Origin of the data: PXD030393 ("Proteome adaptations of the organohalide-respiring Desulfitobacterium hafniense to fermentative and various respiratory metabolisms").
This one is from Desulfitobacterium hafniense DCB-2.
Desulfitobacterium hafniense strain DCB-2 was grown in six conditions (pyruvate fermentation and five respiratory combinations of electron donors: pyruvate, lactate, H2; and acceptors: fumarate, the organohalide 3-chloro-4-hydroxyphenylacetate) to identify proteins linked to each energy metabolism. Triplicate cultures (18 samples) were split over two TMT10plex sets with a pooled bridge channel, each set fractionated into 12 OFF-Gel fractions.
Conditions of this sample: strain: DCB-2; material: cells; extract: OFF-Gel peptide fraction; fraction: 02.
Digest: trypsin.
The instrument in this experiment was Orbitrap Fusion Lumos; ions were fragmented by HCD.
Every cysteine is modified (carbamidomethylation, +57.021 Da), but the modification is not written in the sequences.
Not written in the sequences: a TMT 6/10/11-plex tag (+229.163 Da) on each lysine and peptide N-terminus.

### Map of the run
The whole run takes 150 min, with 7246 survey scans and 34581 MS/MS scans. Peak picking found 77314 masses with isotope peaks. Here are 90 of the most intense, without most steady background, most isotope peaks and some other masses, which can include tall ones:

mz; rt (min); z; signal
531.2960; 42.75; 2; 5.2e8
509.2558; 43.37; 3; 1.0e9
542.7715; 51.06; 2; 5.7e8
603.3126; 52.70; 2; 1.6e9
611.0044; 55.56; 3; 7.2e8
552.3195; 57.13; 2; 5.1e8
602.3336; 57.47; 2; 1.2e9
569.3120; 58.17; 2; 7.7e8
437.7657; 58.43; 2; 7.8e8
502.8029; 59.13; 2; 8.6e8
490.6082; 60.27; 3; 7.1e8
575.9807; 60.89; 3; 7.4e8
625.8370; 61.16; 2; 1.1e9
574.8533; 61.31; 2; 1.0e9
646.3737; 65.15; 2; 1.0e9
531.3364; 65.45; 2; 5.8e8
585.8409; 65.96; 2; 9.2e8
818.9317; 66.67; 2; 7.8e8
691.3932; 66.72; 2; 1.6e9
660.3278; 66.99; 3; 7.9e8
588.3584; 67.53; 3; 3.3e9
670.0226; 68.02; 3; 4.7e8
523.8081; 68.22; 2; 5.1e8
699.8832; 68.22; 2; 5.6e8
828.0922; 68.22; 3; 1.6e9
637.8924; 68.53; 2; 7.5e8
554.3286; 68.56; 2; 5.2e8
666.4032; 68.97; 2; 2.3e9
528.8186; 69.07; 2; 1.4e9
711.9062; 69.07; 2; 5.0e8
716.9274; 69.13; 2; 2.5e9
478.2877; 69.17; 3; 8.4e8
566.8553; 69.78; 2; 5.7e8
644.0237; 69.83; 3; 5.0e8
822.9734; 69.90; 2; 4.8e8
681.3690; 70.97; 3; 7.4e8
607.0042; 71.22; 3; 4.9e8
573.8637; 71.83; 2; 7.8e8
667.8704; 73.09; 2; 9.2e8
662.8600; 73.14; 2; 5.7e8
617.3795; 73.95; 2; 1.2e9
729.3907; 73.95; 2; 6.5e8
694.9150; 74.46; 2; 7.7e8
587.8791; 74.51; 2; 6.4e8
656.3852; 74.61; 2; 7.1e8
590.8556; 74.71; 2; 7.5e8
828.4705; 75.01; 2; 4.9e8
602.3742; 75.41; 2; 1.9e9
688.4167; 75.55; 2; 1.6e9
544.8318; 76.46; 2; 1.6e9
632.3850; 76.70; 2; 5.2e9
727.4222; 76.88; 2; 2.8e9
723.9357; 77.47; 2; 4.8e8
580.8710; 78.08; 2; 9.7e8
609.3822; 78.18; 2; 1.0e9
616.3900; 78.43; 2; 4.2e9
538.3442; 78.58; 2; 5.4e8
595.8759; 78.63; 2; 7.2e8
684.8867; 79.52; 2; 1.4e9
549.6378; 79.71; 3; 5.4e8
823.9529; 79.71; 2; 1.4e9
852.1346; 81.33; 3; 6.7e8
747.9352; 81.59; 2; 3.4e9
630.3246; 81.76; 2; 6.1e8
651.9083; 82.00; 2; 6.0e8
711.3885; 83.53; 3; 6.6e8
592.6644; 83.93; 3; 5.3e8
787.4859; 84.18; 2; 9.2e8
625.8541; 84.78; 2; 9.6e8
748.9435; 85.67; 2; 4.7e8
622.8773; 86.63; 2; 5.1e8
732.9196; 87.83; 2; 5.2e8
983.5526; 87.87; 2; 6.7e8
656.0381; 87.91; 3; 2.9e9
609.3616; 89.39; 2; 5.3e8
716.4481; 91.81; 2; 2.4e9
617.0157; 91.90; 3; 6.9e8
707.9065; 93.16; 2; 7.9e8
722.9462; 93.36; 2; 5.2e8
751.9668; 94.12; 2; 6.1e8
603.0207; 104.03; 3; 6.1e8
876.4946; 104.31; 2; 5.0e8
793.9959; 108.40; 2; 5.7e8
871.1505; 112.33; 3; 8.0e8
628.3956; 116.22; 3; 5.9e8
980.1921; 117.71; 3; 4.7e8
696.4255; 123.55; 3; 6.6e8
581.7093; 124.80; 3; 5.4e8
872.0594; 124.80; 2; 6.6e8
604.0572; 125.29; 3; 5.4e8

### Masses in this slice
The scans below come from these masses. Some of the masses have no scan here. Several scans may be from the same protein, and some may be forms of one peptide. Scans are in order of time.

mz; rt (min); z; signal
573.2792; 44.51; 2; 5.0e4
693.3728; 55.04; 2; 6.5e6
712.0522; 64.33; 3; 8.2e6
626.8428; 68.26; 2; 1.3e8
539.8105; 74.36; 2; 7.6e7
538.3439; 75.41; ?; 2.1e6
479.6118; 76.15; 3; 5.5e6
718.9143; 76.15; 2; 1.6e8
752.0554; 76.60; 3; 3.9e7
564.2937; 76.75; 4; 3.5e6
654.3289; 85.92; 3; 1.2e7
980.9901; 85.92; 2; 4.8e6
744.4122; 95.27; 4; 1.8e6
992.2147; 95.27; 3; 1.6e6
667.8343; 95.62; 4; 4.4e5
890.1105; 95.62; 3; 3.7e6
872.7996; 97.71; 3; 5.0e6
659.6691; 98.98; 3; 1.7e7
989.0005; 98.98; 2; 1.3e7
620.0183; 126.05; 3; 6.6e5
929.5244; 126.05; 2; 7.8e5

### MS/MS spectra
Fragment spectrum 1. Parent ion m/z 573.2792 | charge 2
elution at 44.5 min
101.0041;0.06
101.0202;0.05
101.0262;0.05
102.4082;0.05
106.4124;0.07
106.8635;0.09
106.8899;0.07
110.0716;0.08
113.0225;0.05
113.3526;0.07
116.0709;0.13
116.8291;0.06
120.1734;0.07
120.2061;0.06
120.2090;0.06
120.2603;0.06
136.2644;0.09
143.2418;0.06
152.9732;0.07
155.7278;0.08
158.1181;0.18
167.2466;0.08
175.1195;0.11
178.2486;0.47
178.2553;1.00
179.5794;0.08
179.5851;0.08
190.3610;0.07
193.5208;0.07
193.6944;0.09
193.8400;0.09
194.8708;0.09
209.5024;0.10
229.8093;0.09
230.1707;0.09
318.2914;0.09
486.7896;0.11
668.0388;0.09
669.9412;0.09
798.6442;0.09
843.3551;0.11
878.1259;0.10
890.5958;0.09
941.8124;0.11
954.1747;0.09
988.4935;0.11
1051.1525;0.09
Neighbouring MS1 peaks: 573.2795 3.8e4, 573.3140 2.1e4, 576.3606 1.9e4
First choice: no reliable match

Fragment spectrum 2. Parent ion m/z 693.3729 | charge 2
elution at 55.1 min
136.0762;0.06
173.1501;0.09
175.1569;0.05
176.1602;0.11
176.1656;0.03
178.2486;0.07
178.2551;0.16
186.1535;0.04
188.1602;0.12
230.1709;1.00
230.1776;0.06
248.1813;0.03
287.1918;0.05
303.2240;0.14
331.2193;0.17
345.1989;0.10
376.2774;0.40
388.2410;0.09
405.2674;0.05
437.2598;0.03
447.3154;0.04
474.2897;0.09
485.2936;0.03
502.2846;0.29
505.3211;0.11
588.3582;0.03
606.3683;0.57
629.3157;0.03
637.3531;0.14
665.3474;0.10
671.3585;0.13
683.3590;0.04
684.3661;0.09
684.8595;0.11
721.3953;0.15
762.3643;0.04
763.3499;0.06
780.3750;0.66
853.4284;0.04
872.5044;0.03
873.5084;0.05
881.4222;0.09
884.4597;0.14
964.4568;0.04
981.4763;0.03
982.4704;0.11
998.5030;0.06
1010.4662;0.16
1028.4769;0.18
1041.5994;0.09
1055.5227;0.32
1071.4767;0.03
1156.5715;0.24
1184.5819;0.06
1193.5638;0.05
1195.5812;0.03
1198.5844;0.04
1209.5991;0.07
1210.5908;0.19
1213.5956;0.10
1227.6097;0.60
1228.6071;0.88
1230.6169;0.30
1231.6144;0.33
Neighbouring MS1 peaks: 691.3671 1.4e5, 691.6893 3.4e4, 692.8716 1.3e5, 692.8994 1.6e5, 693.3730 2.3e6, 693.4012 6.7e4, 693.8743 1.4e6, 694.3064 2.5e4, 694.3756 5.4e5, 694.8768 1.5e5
First choice: TGNYDTEK
Confidence: near certain
Source protein: LL-diaminopimelate aminotransferase (dapL, Q18T09)
Ion assignments:
376.28 → y1
505.32 → y2
606.37 → y3
721.40 → y4
884.46 → y5
998.50 → y6
1055.52 → y7
331.22 → b1
388.24 → b2
502.28 → b3
665.35 → b4
780.38 → b5
881.42 → b6
1010.47 → b7
588.36 → y3-H2O
981.48 → y6-NH3
762.36 → b5-H2O
763.35 → b5-NH3
303.22 → a1
474.29 → a3
637.35 → a4
853.43 → a6
982.47 → a7
684.37 → precursor-H2O^2
684.86 → precursor-NH3^2
136.08 → immonium Y
230.17 → intact tag

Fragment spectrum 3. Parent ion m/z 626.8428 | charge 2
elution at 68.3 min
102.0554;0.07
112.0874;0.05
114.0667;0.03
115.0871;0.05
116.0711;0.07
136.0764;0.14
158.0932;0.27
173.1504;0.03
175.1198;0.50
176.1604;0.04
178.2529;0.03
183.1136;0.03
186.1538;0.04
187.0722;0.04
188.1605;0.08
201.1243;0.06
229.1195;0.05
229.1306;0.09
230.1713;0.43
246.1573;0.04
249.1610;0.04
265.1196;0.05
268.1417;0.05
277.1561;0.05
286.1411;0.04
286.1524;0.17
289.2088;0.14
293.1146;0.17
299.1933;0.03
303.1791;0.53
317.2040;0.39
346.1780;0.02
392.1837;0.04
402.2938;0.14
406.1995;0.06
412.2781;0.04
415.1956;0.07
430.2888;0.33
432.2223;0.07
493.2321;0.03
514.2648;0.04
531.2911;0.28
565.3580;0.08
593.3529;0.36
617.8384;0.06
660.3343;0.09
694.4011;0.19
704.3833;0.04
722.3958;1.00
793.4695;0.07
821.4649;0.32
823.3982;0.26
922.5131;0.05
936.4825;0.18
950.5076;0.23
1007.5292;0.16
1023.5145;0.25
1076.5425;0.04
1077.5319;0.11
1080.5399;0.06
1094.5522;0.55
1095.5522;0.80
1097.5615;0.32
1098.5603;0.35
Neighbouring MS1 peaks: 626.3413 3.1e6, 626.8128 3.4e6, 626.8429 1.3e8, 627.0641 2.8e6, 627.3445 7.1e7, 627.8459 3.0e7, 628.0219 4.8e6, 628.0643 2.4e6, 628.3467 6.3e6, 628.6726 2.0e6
First choice: SIYEVEGAR
Confidence: near certain
Source protein: LL-diaminopimelate aminotransferase (dapL, Q18T09)
Ion assignments:
175.12 → y1
246.16 → y2
303.18 → y3
432.22 → y4
531.29 → y5
660.33 → y6
823.40 → y7
936.48 → y8
317.20 → b1
430.29 → b2
593.35 → b3
722.40 → b4
821.46 → b5
950.51 → b6
1007.53 → b7
158.09 → y1-NH3
229.13 → y2-NH3
286.15 → y3-NH3
415.20 → y4-NH3
514.26 → y5-NH3
412.28 → b2-H2O
704.38 → b4-H2O
289.21 → a1
402.29 → a2
565.36 → a3
694.40 → a4
793.47 → a5
922.51 → a6
617.84 → precursor-H2O^2
187.07 → int. EG
201.12 → int. EV-CO
229.12 → int. EV
249.16 → int. IY-CO
265.12 → int. YE-CO
277.16 → int. IY
286.14 → int. VEG
293.11 → int. YE
392.18 → int. YEV
406.20 → int. IYE
102.06 → immonium E
112.09 → immonium R-NH3
136.08 → immonium Y
230.17 → intact tag

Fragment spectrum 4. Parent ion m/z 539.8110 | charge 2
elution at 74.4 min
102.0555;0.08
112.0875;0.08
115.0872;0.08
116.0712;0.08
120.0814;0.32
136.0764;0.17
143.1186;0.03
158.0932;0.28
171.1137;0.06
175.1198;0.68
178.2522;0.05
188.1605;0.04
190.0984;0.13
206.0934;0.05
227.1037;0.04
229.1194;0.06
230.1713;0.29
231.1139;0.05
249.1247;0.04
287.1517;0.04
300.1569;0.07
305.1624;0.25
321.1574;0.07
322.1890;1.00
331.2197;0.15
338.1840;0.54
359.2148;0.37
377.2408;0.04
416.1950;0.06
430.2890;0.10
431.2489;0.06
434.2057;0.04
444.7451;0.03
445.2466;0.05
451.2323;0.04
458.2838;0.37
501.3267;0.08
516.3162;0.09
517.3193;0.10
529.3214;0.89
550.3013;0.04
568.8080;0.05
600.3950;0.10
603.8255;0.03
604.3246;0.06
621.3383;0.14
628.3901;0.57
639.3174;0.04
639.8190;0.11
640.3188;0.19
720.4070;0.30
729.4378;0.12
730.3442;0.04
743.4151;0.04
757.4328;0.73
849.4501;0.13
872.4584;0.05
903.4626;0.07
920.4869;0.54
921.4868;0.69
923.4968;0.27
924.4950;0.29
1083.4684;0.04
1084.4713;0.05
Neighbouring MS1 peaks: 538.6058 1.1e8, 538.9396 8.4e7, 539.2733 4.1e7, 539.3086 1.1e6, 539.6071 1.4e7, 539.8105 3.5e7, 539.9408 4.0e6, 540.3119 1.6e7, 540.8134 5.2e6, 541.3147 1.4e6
First choice: EVAVEFR
Confidence: near certain
Source protein: LL-diaminopimelate aminotransferase (dapL, Q18T09)
Ion assignments:
175.12 → y1
322.19 → y2
451.23 → y3
550.30 → y4
621.34 → y5
720.41 → y6
359.21 → b1
458.28 → b2
529.32 → b3
628.39 → b4
757.43 → b5
158.09 → y1-NH3
305.16 → y2-NH3
434.21 → y3-NH3
331.22 → a1
430.29 → a2
501.33 → a3
600.40 → a4
729.44 → a5
143.12 → int. VA-CO
171.11 → int. VA
229.12 → int. VE
300.16 → int. AVE
102.06 → immonium E
112.09 → immonium R-NH3
120.08 → immonium F
230.17 → intact tag

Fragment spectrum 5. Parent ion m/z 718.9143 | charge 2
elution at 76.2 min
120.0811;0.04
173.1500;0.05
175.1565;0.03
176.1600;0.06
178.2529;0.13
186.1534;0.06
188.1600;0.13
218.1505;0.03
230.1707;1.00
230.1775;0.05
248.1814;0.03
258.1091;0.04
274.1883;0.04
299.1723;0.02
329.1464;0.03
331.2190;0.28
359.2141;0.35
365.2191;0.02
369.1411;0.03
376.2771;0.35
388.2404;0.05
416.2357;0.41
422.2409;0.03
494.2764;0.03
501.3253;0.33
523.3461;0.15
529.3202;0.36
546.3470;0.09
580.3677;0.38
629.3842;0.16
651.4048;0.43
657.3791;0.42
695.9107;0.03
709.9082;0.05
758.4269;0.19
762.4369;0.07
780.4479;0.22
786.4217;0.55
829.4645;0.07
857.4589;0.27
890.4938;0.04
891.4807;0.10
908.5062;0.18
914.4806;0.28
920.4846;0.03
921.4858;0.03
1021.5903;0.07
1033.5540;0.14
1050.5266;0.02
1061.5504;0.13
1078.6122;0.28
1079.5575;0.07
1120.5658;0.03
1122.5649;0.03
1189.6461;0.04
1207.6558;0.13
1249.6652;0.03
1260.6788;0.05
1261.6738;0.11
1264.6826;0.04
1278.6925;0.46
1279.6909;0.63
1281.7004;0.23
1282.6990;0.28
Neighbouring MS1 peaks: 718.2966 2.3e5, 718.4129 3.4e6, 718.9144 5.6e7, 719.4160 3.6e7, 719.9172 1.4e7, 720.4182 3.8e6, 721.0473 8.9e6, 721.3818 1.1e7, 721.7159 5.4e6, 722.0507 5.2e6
First choice: EGLQEAGFK
Confidence: near certain
Source protein: LL-diaminopimelate aminotransferase (dapL, Q18T09)
Ion assignments:
376.28 → y1
523.35 → y2
580.37 → y3
651.40 → y4
780.45 → y5
908.51 → y6
1021.59 → y7
1078.61 → y8
359.21 → b1
416.24 → b2
529.32 → b3
657.38 → b4
786.42 → b5
857.46 → b6
914.48 → b7
1061.55 → b8
762.44 → y5-H2O
890.49 → y6-H2O
891.48 → y6-NH3
331.22 → a1
388.24 → a2
501.33 → a3
629.38 → a4
758.43 → a5
829.46 → a6
1033.55 → a8
709.91 → precursor-H2O^2
258.11 → int. QE
299.17 → int. GLQ
329.15 → int. QEA
120.08 → immonium F
230.17 → intact tag

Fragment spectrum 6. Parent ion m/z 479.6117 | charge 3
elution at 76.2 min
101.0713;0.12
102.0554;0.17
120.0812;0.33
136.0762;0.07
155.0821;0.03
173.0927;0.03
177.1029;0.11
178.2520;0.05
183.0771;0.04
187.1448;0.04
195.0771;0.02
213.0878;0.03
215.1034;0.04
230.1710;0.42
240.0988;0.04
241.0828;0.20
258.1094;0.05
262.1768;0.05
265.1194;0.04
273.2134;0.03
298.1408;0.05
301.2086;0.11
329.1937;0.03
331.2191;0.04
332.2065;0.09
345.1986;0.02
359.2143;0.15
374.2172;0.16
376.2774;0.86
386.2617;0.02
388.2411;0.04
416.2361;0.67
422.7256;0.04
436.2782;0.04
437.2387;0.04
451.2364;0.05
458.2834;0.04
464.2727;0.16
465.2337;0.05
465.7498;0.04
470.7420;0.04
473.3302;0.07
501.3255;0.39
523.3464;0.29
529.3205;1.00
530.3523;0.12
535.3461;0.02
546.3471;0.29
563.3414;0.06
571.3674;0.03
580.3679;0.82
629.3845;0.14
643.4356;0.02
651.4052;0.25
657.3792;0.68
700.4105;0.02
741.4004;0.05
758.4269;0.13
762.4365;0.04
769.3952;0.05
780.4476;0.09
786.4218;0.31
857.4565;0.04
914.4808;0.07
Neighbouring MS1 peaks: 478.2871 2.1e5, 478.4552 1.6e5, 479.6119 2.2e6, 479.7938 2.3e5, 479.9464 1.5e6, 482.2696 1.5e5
The same neutral mass as scan 5, in a different charge state and at about the same time. Shared peaks include that scan's b5, b6, b7, y1, y2, y3, y4 and y5.
First choice: EGLQEAGFK
Confidence: near certain
Source protein: LL-diaminopimelate aminotransferase (dapL, Q18T09)
Ion assignments:
376.28 → y1
523.35 → y2
262.18 → y2^2
580.37 → y3
651.41 → y4
780.45 → y5
359.21 → b1
416.24 → b2
529.32 → b3
657.38 → b4
786.42 → b5
857.46 → b6
914.48 → b7
563.34 → y3-NH3
762.44 → y5-H2O
769.40 → b5-NH3
331.22 → a1
388.24 → a2
501.33 → a3
629.38 → a4
758.43 → a5
240.10 → int. QE-H2O
258.11 → int. QE
101.07 → immonium Q
102.06 → immonium E
120.08 → immonium F
230.17 → intact tag

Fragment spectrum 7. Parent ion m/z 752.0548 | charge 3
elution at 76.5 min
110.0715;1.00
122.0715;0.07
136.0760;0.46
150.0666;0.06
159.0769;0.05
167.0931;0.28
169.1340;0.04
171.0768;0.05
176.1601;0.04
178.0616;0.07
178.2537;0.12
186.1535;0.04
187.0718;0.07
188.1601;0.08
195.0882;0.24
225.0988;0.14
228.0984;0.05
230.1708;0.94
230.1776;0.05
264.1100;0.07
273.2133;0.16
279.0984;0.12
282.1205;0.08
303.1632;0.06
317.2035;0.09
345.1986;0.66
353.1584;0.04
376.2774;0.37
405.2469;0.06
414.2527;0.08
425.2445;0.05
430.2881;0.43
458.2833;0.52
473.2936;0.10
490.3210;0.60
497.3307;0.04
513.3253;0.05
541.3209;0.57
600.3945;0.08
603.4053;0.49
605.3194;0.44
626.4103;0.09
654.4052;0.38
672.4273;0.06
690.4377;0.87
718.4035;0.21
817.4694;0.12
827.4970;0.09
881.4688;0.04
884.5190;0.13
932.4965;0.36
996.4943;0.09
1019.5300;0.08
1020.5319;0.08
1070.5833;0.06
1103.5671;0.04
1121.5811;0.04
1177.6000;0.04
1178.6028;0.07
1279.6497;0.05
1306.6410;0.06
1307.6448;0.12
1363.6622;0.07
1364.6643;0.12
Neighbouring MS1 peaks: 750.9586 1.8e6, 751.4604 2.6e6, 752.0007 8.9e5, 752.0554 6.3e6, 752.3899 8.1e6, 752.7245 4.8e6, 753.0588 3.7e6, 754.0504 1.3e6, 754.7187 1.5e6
First choice: DIM[+15.9949]IYDSTGEGHSLNK
Confidence: near certain
Source protein: LL-diaminopimelate aminotransferase (dapL, Q18T09)
Ion assignments:
376.28 → y1
490.32 → y2
603.41 → y3
690.44 → y4
827.50 → y5
414.25 → y5^2
884.52 → y6
1070.58 → y8
345.20 → b1
458.28 → b2
605.32 → b3
718.40 → b4
881.47 → b5
996.49 → b6
473.29 → y2-NH3
672.43 → y4-H2O
405.25 → y5-H2O^2
541.32 → b3-CH4SO
654.41 → b4-CH4SO
817.47 → b5-CH4SO
932.50 → b6-CH4SO
1019.53 → b7-CH4SO
1177.60 → b9-CH4SO
1306.64 → b10-CH4SO
1363.66 → b11-CH4SO
317.20 → a1
430.29 → a2
159.08 → int. TG
167.09 → int. GH-CO
187.07 → int. GE
195.09 → int. GH
225.10 → int. HS
264.11 → int. GHS-H2O
279.10 → int. YD
282.12 → int. GHS
110.07 → immonium H
136.08 → immonium Y
230.17 → intact tag
1020.53 → b7-CH4SO iso1

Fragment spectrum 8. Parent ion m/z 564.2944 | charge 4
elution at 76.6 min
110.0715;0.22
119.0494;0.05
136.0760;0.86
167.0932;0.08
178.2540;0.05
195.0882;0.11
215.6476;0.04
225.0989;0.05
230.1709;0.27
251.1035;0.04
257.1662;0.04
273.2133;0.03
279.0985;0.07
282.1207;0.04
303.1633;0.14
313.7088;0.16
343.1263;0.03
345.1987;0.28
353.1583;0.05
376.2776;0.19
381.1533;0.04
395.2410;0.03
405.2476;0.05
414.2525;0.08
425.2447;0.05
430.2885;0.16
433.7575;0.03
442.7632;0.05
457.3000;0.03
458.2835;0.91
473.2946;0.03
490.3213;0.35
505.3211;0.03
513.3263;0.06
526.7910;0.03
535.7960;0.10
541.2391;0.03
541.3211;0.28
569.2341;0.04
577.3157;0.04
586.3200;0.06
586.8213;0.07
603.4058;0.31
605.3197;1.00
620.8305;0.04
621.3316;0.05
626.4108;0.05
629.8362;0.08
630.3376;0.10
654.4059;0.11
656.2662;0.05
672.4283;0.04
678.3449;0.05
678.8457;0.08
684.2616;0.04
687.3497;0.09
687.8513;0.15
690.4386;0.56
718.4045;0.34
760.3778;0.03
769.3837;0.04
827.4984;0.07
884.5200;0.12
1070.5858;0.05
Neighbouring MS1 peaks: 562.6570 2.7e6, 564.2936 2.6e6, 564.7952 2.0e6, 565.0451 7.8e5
Same neutral mass as scan 7, at another charge and at about the same time. Recurring here: that scan's y1, y2, y3, y4, y5, y5^2, y6 and y8.
First choice: DIM[+15.9949]IYDSTGEGHSLNK
Confidence: near certain
Source protein: LL-diaminopimelate aminotransferase (dapL, Q18T09)
Ion assignments:
376.28 → y1
490.32 → y2
603.41 → y3
690.44 → y4
827.50 → y5
414.25 → y5^2
884.52 → y6
442.76 → y6^2
1070.59 → y8
535.80 → y8^2
586.32 → y9^2
629.84 → y10^2
687.35 → y11^2
345.20 → b1
458.28 → b2
605.32 → b3
718.40 → b4
473.29 → y2-NH3
672.43 → y4-H2O
405.25 → y5-H2O^2
433.76 → y6-H2O^2
526.79 → y8-H2O^2
620.83 → y10-H2O^2
678.34 → y11-H2O^2
541.32 → b3-CH4SO
654.41 → b4-CH4SO
430.29 → a2
167.09 → int. GH-CO
195.09 → int. GH
225.10 → int. HS
251.10 → int. YD-CO
279.10 → int. YD
282.12 → int. GHS
381.15 → int. GEGH
110.07 → immonium H
136.08 → immonium Y
230.17 → intact tag
586.82 → y9^2 iso1
621.33 → y10-H2O^2 iso1
630.34 → y10^2 iso1
678.85 → y11-H2O^2 iso1
687.85 → y11^2 iso1

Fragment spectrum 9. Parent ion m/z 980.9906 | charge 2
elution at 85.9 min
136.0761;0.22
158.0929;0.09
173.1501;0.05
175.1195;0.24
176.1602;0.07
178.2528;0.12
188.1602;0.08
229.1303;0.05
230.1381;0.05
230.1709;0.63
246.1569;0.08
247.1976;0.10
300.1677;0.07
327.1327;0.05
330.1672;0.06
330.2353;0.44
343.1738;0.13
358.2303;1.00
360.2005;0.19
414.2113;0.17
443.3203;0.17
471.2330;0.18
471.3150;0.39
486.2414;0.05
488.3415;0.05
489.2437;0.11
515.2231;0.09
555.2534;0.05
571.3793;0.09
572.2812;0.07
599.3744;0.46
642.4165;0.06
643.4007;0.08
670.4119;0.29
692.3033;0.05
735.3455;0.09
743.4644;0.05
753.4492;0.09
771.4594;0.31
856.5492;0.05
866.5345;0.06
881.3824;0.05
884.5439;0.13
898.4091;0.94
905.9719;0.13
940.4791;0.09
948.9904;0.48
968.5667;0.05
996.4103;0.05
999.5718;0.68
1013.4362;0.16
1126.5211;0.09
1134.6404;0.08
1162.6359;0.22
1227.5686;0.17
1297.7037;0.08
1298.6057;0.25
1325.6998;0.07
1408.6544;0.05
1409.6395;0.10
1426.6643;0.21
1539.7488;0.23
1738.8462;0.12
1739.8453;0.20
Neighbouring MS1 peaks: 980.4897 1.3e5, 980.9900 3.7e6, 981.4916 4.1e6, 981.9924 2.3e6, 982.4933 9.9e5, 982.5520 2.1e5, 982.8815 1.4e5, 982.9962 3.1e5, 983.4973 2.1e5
First choice: QIQATIDYYM[+15.9949]ENAR
Confidence: near certain
Source protein: LL-diaminopimelate aminotransferase (dapL, Q18T09)
Ion assignments:
175.12 → y1
246.16 → y2
360.20 → y3
489.24 → y4
358.23 → b1
471.32 → b2
599.37 → b3
670.41 → b4
771.46 → b5
884.54 → b6
999.57 → b7
1162.64 → b8
1325.70 → b9
158.09 → y1-NH3
229.13 → y2-NH3
343.17 → y3-NH3
471.23 → y4-H2O
572.28 → y5-CH4SO
735.35 → y6-CH4SO
898.41 → y7-CH4SO
1013.44 → y8-CH4SO
1126.52 → y9-CH4SO
1227.57 → y10-CH4SO
1298.61 → y11-CH4SO
1426.66 → y12-CH4SO
1539.75 → y13-CH4SO
753.45 → b5-H2O
866.53 → b6-H2O
330.24 → a1
443.32 → a2
571.38 → a3
642.42 → a4
743.46 → a5
856.55 → a6
1134.64 → a8
1297.70 → a9
948.99 → precursor-CH4SO^2
327.13 → int. YY
330.17 → int. TID
136.08 → immonium Y
230.17 → intact tag

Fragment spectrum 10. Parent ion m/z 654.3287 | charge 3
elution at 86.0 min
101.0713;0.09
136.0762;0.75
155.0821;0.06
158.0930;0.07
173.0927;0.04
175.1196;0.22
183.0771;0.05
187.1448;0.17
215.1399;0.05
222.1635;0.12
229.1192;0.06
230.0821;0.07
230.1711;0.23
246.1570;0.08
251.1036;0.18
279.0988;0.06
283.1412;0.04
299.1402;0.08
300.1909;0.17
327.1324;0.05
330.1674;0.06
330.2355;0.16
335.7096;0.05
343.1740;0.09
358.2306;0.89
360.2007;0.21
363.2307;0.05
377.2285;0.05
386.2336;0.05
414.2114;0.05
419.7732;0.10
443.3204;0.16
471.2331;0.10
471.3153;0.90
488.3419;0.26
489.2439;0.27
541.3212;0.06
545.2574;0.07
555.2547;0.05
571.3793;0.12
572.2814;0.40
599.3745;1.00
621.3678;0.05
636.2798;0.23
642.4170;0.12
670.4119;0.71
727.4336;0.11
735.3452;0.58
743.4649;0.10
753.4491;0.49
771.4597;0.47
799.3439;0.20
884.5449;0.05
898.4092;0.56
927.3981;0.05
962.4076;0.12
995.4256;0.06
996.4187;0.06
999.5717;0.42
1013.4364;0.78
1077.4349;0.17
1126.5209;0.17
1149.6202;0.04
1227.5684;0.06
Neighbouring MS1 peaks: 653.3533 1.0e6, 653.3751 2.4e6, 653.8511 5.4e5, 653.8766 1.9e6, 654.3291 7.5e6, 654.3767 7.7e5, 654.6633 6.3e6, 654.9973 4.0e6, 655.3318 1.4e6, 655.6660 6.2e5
The same neutral mass as scan 9, in a different charge state and at about the same time. Shared peaks include scan 9's b4, b5, b6, b7, y1, y2, y3 and y4.
First choice: QIQATIDYYM[+15.9949]ENAR
Confidence: near certain
Source protein: LL-diaminopimelate aminotransferase (dapL, Q18T09)
Ion assignments:
175.12 → y1
246.16 → y2
360.20 → y3
489.24 → y4
636.28 → y5
799.34 → y6
962.41 → y7
1077.43 → y8
358.23 → b1
471.32 → b2
599.37 → b3
670.41 → b4
771.46 → b5
884.54 → b6
999.57 → b7
158.09 → y1-NH3
343.17 → y3-NH3
471.23 → y4-H2O
572.28 → y5-CH4SO
735.35 → y6-CH4SO
898.41 → y7-CH4SO
1013.44 → y8-CH4SO
1126.52 → y9-CH4SO
1227.57 → y10-CH4SO
753.45 → b5-H2O
330.24 → a1
443.32 → a2
571.38 → a3
642.42 → a4
743.46 → a5
155.08 → int. AT-H2O
173.09 → int. AT
187.14 → int. TI-CO
215.14 → int. TI
229.12 → int. ID
251.10 → int. DY-CO
279.10 → int. DY
330.17 → int. TID
101.07 → immonium Q
136.08 → immonium Y
230.17 → intact tag

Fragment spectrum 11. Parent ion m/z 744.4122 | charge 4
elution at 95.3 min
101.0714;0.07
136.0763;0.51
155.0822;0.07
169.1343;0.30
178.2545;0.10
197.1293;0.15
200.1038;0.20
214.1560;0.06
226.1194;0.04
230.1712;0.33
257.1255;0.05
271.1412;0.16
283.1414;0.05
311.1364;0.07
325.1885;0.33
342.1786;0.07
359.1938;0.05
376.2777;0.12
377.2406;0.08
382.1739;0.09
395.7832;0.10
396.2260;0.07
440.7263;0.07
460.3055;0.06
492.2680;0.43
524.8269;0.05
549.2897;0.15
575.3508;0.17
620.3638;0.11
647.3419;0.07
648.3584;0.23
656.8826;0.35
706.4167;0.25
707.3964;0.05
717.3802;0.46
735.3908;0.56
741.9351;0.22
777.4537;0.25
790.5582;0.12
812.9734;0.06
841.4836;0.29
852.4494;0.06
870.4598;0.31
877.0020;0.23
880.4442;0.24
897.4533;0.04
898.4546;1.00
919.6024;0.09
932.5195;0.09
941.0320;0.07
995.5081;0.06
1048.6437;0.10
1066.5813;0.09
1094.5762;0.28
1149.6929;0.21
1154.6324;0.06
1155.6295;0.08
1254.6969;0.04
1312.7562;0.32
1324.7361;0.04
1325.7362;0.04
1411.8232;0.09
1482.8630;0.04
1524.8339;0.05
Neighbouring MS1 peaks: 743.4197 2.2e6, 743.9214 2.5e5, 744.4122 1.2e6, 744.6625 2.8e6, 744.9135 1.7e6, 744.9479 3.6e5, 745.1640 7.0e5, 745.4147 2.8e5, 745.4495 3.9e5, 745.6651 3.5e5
First choice: FN[+0.9840]GVSYPVQAGAAAVYTEEGKK
Confidence: near certain
Source protein: LL-diaminopimelate aminotransferase (dapL, Q18T09)
Ion assignments:
376.28 → y1
790.56 → y3
395.78 → y3^2
919.60 → y4
460.31 → y4^2
1048.64 → y5
524.83 → y5^2
1149.69 → y6
575.35 → y6^2
1312.76 → y7
656.88 → y7^2
1411.82 → y8
706.42 → y8^2
1482.86 → y9
741.94 → y9^2
777.45 → y10^2
812.97 → y11^2
841.48 → y12^2
877.00 → y13^2
941.03 → y14^2
377.24 → b1
492.27 → b2
549.29 → b3
648.36 → b4
735.39 → b5
898.45 → b6
995.51 → b7
1094.58 → b8
932.52 → y14-NH3^2
1155.63 → y18-NH3^2
717.38 → b5-H2O
880.44 → b6-H2O
620.36 → a4
707.40 → a5
870.46 → a6
1066.58 → a8
169.13 → int. PV-CO
197.13 → int. PV
200.10 → int. QA
257.13 → int. QAG
271.14 → int. AGAA
325.19 → int. PVQ
396.23 → int. PVQA
101.07 → immonium Q
136.08 → immonium Y
230.17 → intact tag

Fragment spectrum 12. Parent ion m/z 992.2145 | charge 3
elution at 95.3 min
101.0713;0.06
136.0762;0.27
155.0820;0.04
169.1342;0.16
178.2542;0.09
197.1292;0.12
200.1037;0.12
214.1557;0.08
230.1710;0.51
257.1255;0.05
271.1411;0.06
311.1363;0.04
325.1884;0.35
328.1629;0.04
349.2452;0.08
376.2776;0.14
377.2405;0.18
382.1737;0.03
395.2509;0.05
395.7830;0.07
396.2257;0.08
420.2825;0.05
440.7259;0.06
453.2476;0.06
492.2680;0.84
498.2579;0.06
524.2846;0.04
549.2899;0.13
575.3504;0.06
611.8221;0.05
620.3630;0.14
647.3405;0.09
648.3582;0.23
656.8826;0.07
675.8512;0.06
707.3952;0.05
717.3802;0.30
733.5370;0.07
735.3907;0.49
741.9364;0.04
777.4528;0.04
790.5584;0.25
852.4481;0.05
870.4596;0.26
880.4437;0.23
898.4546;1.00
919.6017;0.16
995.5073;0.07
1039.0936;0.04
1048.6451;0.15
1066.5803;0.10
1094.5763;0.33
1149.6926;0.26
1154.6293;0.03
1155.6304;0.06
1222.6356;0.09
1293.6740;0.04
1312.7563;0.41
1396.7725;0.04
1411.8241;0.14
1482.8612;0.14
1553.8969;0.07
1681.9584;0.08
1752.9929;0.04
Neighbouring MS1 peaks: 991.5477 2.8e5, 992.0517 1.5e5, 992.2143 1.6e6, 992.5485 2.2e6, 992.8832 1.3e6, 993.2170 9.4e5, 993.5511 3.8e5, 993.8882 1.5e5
The same neutral mass as scan 11, at another charge and at about the same time. Recurring here: that scan's y6, y6^2, y7, y7^2, y8, y9, y9^2 and y10^2.
First choice: FN[+0.9840]GVSYPVQAGAAAVYTEEGKK
Confidence: near certain
Source protein: LL-diaminopimelate aminotransferase (dapL, Q18T09)
Ion assignments:
376.28 → y1
733.54 → y2
790.56 → y3
395.78 → y3^2
919.60 → y4
1048.65 → y5
1149.69 → y6
575.35 → y6^2
1312.76 → y7
656.88 → y7^2
1411.82 → y8
1482.86 → y9
741.94 → y9^2
1553.90 → y10
777.45 → y10^2
1681.96 → y12
1752.99 → y13
1039.09 → y16^2
377.24 → b1
492.27 → b2
549.29 → b3
648.36 → b4
735.39 → b5
898.45 → b6
995.51 → b7
1094.58 → b8
1222.64 → b9
1293.67 → b10
1155.63 → y18-NH3^2
717.38 → b5-H2O
880.44 → b6-H2O
349.25 → a1
620.36 → a4
707.40 → a5
870.46 → a6
1066.58 → a8
169.13 → int. PV-CO
197.13 → int. PV
200.10 → int. QA
257.13 → int. QAG
271.14 → int. AGAA
325.19 → int. PVQ
328.16 → int. QAGA
396.23 → int. PVQA
453.25 → int. PVQAG
524.28 → int. PVQAGA
101.07 → immonium Q
136.08 → immonium Y
230.17 → intact tag

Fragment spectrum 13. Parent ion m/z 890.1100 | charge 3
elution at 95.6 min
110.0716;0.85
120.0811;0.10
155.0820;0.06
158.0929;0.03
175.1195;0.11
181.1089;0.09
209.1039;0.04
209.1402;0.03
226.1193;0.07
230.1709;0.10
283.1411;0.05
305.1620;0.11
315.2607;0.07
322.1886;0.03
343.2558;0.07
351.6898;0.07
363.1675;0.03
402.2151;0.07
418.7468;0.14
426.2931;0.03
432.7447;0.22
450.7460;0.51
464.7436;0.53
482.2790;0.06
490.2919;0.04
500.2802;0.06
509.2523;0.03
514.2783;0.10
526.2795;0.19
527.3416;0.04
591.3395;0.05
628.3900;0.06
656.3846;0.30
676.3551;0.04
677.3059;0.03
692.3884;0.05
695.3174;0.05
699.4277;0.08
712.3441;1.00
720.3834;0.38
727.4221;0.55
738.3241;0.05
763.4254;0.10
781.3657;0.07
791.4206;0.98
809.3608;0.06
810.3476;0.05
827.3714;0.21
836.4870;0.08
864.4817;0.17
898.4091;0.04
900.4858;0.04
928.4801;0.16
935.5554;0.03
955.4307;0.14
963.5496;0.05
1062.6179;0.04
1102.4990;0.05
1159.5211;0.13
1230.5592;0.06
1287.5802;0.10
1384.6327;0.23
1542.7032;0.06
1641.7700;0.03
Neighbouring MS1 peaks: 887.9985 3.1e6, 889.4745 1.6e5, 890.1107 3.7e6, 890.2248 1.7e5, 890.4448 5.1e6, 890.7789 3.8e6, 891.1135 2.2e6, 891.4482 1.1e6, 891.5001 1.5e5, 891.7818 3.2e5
First choice: LM[+15.9949]TEAHVVGTPGAGFGAN[+0.9840]GEGFFR
Confidence: near certain
Source protein: LL-diaminopimelate aminotransferase (dapL, Q18T09)
Ion assignments:
175.12 → y1
322.19 → y2
526.28 → y4
712.34 → y6
827.37 → y7
898.41 → y8
955.43 → y9
1102.50 → y10
1159.52 → y11
1230.56 → y12
1287.58 → y13
1384.63 → y14
1542.70 → y16
1641.77 → y17
343.26 → b1
490.29 → b2
591.34 → b3
720.38 → b4
791.42 → b5
928.48 → b6
464.74 → b6^2
514.28 → b7^2
158.09 → y1-NH3
305.16 → y2-NH3
509.25 → y4-NH3
695.32 → y6-NH3
809.36 → y7-H2O
810.35 → y7-NH3
426.29 → b2-CH4SO
527.34 → b3-CH4SO
656.38 → b4-CH4SO
727.42 → b5-CH4SO
864.48 → b6-CH4SO
963.55 → b7-CH4SO
1062.62 → b8-CH4SO
315.26 → a1
692.39 → a4
763.43 → a5
900.49 → a6
155.08 → int. PG
181.11 → int. AH-CO
209.10 → int. AH
226.12 → int. PGA
283.14 → int. PGAG
110.07 → immonium H
120.08 → immonium F
230.17 → intact tag

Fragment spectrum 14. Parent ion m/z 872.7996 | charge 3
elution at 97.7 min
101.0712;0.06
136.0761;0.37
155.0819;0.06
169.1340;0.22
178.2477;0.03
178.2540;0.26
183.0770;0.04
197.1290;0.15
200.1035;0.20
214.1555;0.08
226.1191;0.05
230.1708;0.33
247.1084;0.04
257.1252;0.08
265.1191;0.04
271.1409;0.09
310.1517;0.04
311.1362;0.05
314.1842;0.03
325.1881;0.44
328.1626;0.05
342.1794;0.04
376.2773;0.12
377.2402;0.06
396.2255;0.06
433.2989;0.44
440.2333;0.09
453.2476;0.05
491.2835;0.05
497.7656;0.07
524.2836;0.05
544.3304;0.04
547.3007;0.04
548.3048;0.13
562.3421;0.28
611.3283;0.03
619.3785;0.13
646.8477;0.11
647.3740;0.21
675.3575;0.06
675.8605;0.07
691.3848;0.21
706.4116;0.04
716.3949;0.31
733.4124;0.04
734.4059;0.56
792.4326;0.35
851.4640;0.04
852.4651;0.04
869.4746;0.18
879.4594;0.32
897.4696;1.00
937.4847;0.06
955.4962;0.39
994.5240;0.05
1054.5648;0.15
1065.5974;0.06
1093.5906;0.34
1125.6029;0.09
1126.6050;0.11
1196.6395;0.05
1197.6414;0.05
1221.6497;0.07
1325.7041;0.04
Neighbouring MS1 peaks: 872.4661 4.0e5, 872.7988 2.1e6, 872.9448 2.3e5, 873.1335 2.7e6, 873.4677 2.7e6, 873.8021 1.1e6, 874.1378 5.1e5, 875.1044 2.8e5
First choice: FNGVSYPVQAGAAAVYTEEGK
Confidence: near certain
Source protein: LL-diaminopimelate aminotransferase (dapL, Q18T09)
Ion assignments:
376.28 → y1
433.30 → y2
562.34 → y3
691.38 → y4
792.43 → y5
955.50 → y6
1054.56 → y7
1125.60 → y8
1196.64 → y9
377.24 → b1
491.28 → b2
548.30 → b3
647.37 → b4
734.41 → b5
897.47 → b6
994.52 → b7
1093.59 → b8
1221.65 → b9
544.33 → y3-H2O
937.48 → y6-H2O
851.46 → y15-H2O^2
716.39 → b5-H2O
879.46 → b6-H2O
619.38 → a4
706.41 → a5
869.47 → a6
1065.60 → a8
169.13 → int. PV-CO
197.13 → int. PV
200.10 → int. QA
247.11 → int. YT-H2O
257.13 → int. QAG
265.12 → int. YT
271.14 → int. NGV
325.19 → int. PVQ
328.16 → int. QAGA
396.23 → int. PVQA
453.25 → int. PVQAG
524.28 → int. PVQAGA
101.07 → immonium Q
136.08 → immonium Y
230.17 → intact tag
1126.61 → y8 iso1
1197.64 → y9 iso1

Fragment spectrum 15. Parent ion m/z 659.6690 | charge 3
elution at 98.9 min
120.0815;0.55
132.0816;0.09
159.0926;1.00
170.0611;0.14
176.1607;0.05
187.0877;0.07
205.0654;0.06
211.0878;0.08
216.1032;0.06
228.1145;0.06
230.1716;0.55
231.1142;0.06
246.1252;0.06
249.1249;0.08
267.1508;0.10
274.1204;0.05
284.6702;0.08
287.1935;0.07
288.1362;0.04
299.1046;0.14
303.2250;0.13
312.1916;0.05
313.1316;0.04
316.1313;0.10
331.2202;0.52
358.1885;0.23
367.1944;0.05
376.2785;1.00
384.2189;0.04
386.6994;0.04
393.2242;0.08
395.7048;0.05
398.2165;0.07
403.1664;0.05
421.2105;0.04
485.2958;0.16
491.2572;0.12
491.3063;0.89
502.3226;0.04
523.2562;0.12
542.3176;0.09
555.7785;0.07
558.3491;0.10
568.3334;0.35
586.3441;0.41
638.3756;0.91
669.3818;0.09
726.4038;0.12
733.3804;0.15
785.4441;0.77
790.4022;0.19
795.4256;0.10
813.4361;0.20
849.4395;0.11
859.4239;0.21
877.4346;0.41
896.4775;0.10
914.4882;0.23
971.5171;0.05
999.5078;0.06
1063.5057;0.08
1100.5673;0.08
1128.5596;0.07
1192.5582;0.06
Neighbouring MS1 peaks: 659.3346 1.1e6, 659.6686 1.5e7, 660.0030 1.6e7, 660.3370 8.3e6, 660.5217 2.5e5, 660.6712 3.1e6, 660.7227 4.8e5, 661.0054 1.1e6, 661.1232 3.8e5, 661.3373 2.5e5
First choice: TPGTM[+15.9949]GSWEFFDK
Confidence: near certain
Source protein: LL-diaminopimelate aminotransferase (dapL, Q18T09)
Ion assignments:
376.28 → y1
491.31 → y2
638.38 → y3
785.44 → y4
393.22 → y4^2
914.49 → y5
1100.57 → y6
331.22 → b1
485.30 → b3
586.34 → b4
733.38 → b5
790.40 → b6
877.43 → b7
1063.51 → b8
1192.56 → b9
384.22 → y4-H2O^2
896.48 → y5-H2O
568.33 → b4-H2O
669.38 → b5-CH4SO
726.40 → b6-CH4SO
813.44 → b7-CH4SO
859.42 → b7-H2O
1128.56 → b9-CH4SO
303.23 → a1
558.35 → a4
849.44 → a7
205.07 → int. M[+15.9949]G
246.13 → int. SW-CO
274.12 → int. SW
288.14 → int. WE-CO
316.13 → int. WE
403.17 → int. SWE
120.08 → immonium F
159.09 → immonium W
230.17 → intact tag

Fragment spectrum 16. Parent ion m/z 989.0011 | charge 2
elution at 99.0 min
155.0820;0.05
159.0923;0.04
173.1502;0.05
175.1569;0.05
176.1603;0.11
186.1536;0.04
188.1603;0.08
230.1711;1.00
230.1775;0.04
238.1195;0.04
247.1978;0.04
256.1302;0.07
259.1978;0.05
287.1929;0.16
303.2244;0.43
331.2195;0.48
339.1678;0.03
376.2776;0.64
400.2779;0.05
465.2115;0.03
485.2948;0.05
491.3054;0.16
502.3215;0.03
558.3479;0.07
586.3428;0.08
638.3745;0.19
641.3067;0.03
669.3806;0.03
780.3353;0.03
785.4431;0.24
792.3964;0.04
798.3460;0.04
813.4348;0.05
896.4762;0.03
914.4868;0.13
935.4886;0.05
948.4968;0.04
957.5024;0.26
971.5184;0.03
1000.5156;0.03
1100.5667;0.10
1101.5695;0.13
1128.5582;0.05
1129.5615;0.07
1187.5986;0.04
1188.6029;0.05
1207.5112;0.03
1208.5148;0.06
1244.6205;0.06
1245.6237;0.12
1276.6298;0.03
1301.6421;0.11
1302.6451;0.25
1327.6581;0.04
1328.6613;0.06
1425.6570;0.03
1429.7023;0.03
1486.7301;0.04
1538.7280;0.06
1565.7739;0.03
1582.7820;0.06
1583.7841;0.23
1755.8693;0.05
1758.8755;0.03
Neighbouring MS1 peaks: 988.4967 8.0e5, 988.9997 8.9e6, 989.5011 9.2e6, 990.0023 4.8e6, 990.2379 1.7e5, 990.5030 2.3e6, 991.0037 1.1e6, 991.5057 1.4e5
Same neutral mass as scan 15, in a different charge state and at about the same time. Shared peaks include scan 15's b3, b4, y1, y2, y3, y4, y5 and y6.
First choice: TPGTM[+15.9949]GSWEFFDK
Confidence: near certain
Source protein: LL-diaminopimelate aminotransferase (dapL, Q18T09)
Ion assignments:
376.28 → y1
491.31 → y2
638.37 → y3
785.44 → y4
914.49 → y5
1100.57 → y6
1187.60 → y7
1244.62 → y8
331.22 → b1
485.29 → b3
586.34 → b4
896.48 → y5-H2O
1327.66 → y9-CH4SO
1582.78 → y12-CH4SO
669.38 → b5-CH4SO
813.43 → b7-CH4SO
1128.56 → b9-CH4SO
303.22 → a1
400.28 → a2
558.35 → a4
238.12 → int. PGT-H2O
256.13 → int. PGT
159.09 → immonium W
230.17 → intact tag
1129.56 → b9-CH4SO iso1

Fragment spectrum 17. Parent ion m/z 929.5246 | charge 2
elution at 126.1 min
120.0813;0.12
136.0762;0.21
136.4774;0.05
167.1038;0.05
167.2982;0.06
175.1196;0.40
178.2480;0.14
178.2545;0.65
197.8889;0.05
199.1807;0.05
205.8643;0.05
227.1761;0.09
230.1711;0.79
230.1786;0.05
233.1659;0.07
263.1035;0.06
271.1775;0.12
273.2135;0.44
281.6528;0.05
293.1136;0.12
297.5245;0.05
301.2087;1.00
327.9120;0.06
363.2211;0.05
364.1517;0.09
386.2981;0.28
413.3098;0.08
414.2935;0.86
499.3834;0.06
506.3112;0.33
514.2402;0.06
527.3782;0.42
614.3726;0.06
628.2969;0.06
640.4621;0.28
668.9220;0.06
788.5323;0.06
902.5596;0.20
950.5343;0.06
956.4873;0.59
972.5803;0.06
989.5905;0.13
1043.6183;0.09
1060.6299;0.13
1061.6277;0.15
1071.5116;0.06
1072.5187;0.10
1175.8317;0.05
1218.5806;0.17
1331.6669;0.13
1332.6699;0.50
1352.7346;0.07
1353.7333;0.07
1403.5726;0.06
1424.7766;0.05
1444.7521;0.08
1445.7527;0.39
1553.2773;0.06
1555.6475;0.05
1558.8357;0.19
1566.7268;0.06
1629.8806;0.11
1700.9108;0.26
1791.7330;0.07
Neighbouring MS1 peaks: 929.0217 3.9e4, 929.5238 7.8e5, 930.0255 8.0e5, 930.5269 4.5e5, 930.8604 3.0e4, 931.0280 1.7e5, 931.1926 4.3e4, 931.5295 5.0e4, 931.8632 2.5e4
First choice: AIILFDSAYEAFIR
Confidence: near certain
Source protein: LL-diaminopimelate aminotransferase (dapL, Q18T09)
Ion assignments:
175.12 → y1
506.31 → y4
956.49 → y8
1071.51 → y9
1218.58 → y10
1331.67 → y11
1444.75 → y12
301.21 → b1
414.29 → b2
527.38 → b3
640.46 → b4
902.56 → b6
989.59 → b7
1060.63 → b8
1352.73 → b10
271.18 → y2-NH3
273.21 → a1
386.30 → a2
499.38 → a3
199.18 → int. II-CO
227.18 → int. II
263.10 → int. FD
293.11 → int. YE
364.15 → int. AYE
120.08 → immonium F
136.08 → immonium Y
230.17 → intact tag
1061.63 → b8 iso1
1353.73 → b10 iso1

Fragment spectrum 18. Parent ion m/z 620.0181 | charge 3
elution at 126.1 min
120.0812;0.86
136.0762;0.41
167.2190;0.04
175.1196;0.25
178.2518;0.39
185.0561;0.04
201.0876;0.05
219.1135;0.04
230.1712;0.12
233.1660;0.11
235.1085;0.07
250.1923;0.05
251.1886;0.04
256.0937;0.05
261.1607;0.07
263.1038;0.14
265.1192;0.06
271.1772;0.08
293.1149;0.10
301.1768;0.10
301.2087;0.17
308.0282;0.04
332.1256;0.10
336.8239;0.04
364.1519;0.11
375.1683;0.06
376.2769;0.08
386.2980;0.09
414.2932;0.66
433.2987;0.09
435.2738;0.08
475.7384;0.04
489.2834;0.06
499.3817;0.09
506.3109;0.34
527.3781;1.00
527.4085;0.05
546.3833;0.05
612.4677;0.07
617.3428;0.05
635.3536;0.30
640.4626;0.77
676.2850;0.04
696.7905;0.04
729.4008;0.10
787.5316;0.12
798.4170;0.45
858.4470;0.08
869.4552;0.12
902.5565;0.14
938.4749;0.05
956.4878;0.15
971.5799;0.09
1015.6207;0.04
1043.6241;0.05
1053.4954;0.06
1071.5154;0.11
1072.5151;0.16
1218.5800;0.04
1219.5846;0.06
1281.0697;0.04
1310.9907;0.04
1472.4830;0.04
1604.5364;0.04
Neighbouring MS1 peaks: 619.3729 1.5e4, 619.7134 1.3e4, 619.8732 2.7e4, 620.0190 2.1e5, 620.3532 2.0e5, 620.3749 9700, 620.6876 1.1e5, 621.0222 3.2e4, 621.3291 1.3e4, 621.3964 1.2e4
The same neutral mass as scan 17, in a different charge state and at about the same time. Shared peaks include scan 17's b3, b4, b6, y1, y4, y8, y9 and y10.
First choice: AIILFDSAYEAFIR
Confidence: near certain
Source protein: LL-diaminopimelate aminotransferase (dapL, Q18T09)
Ion assignments:
175.12 → y1
435.27 → y3
506.31 → y4
635.35 → y5
798.42 → y6
869.46 → y7
956.49 → y8
1071.52 → y9
1218.58 → y10
301.21 → b1
414.29 → b2
527.38 → b3
640.46 → b4
787.53 → b5
902.56 → b6
271.18 → y2-NH3
489.28 → y4-NH3
617.34 → y5-H2O
938.47 → y8-H2O
1053.50 → y9-H2O
971.58 → b7-H2O
386.30 → a2
499.38 → a3
612.47 → a4
201.09 → int. EA
219.11 → int. AF
233.17 → int. LF-CO
235.11 → int. AY
261.16 → int. LF
263.10 → int. FD
265.12 → int. YE-CO
293.11 → int. YE
364.15 → int. AYE
120.08 → immonium F
136.08 → immonium Y
230.17 → intact tag
1219.58 → y10 iso1

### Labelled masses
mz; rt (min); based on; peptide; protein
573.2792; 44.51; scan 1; not assigned; -
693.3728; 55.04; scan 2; TGNYDTEK; dapL
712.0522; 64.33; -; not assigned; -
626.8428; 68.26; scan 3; SIYEVEGAR; dapL
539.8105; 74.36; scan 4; EVAVEFR; dapL
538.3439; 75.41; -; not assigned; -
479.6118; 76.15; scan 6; EGLQEAGFK; dapL
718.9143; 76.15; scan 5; EGLQEAGFK; dapL
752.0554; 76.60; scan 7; DIM[+15.9949]IYDSTGEGHSLNK; dapL
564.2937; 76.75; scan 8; DIM[+15.9949]IYDSTGEGHSLNK; dapL
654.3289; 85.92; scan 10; QIQATIDYYM[+15.9949]ENAR; dapL
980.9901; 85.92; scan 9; QIQATIDYYM[+15.9949]ENAR; dapL
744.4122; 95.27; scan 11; FN[+0.9840]GVSYPVQAGAAAVYTEEGKK; dapL
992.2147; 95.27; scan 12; FN[+0.9840]GVSYPVQAGAAAVYTEEGKK; dapL
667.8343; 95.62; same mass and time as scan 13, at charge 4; LM[+15.9949]TEAHVVGTPGAGFGAN[+0.9840]GEGFFR; dapL
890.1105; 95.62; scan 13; LM[+15.9949]TEAHVVGTPGAGFGAN[+0.9840]GEGFFR; dapL
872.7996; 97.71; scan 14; FNGVSYPVQAGAAAVYTEEGK; dapL
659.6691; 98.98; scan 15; TPGTM[+15.9949]GSWEFFDK; dapL
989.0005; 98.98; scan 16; TPGTM[+15.9949]GSWEFFDK; dapL
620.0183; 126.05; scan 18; AIILFDSAYEAFIR; dapL
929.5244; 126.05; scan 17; AIILFDSAYEAFIR; dapL

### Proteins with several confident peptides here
- Scans 2, 3, 4, 5, 6, 7, 8, 9, 10, 11, 12, 13, 14, 15, 16, 17 and 18: 11 peptides of LL-diaminopimelate aminotransferase (dapL, Q18T09). These scans cover residues 145-152, 211-224, 231-246, 267-282, 292-327, 331-339 and 353-389 of its 411 residues.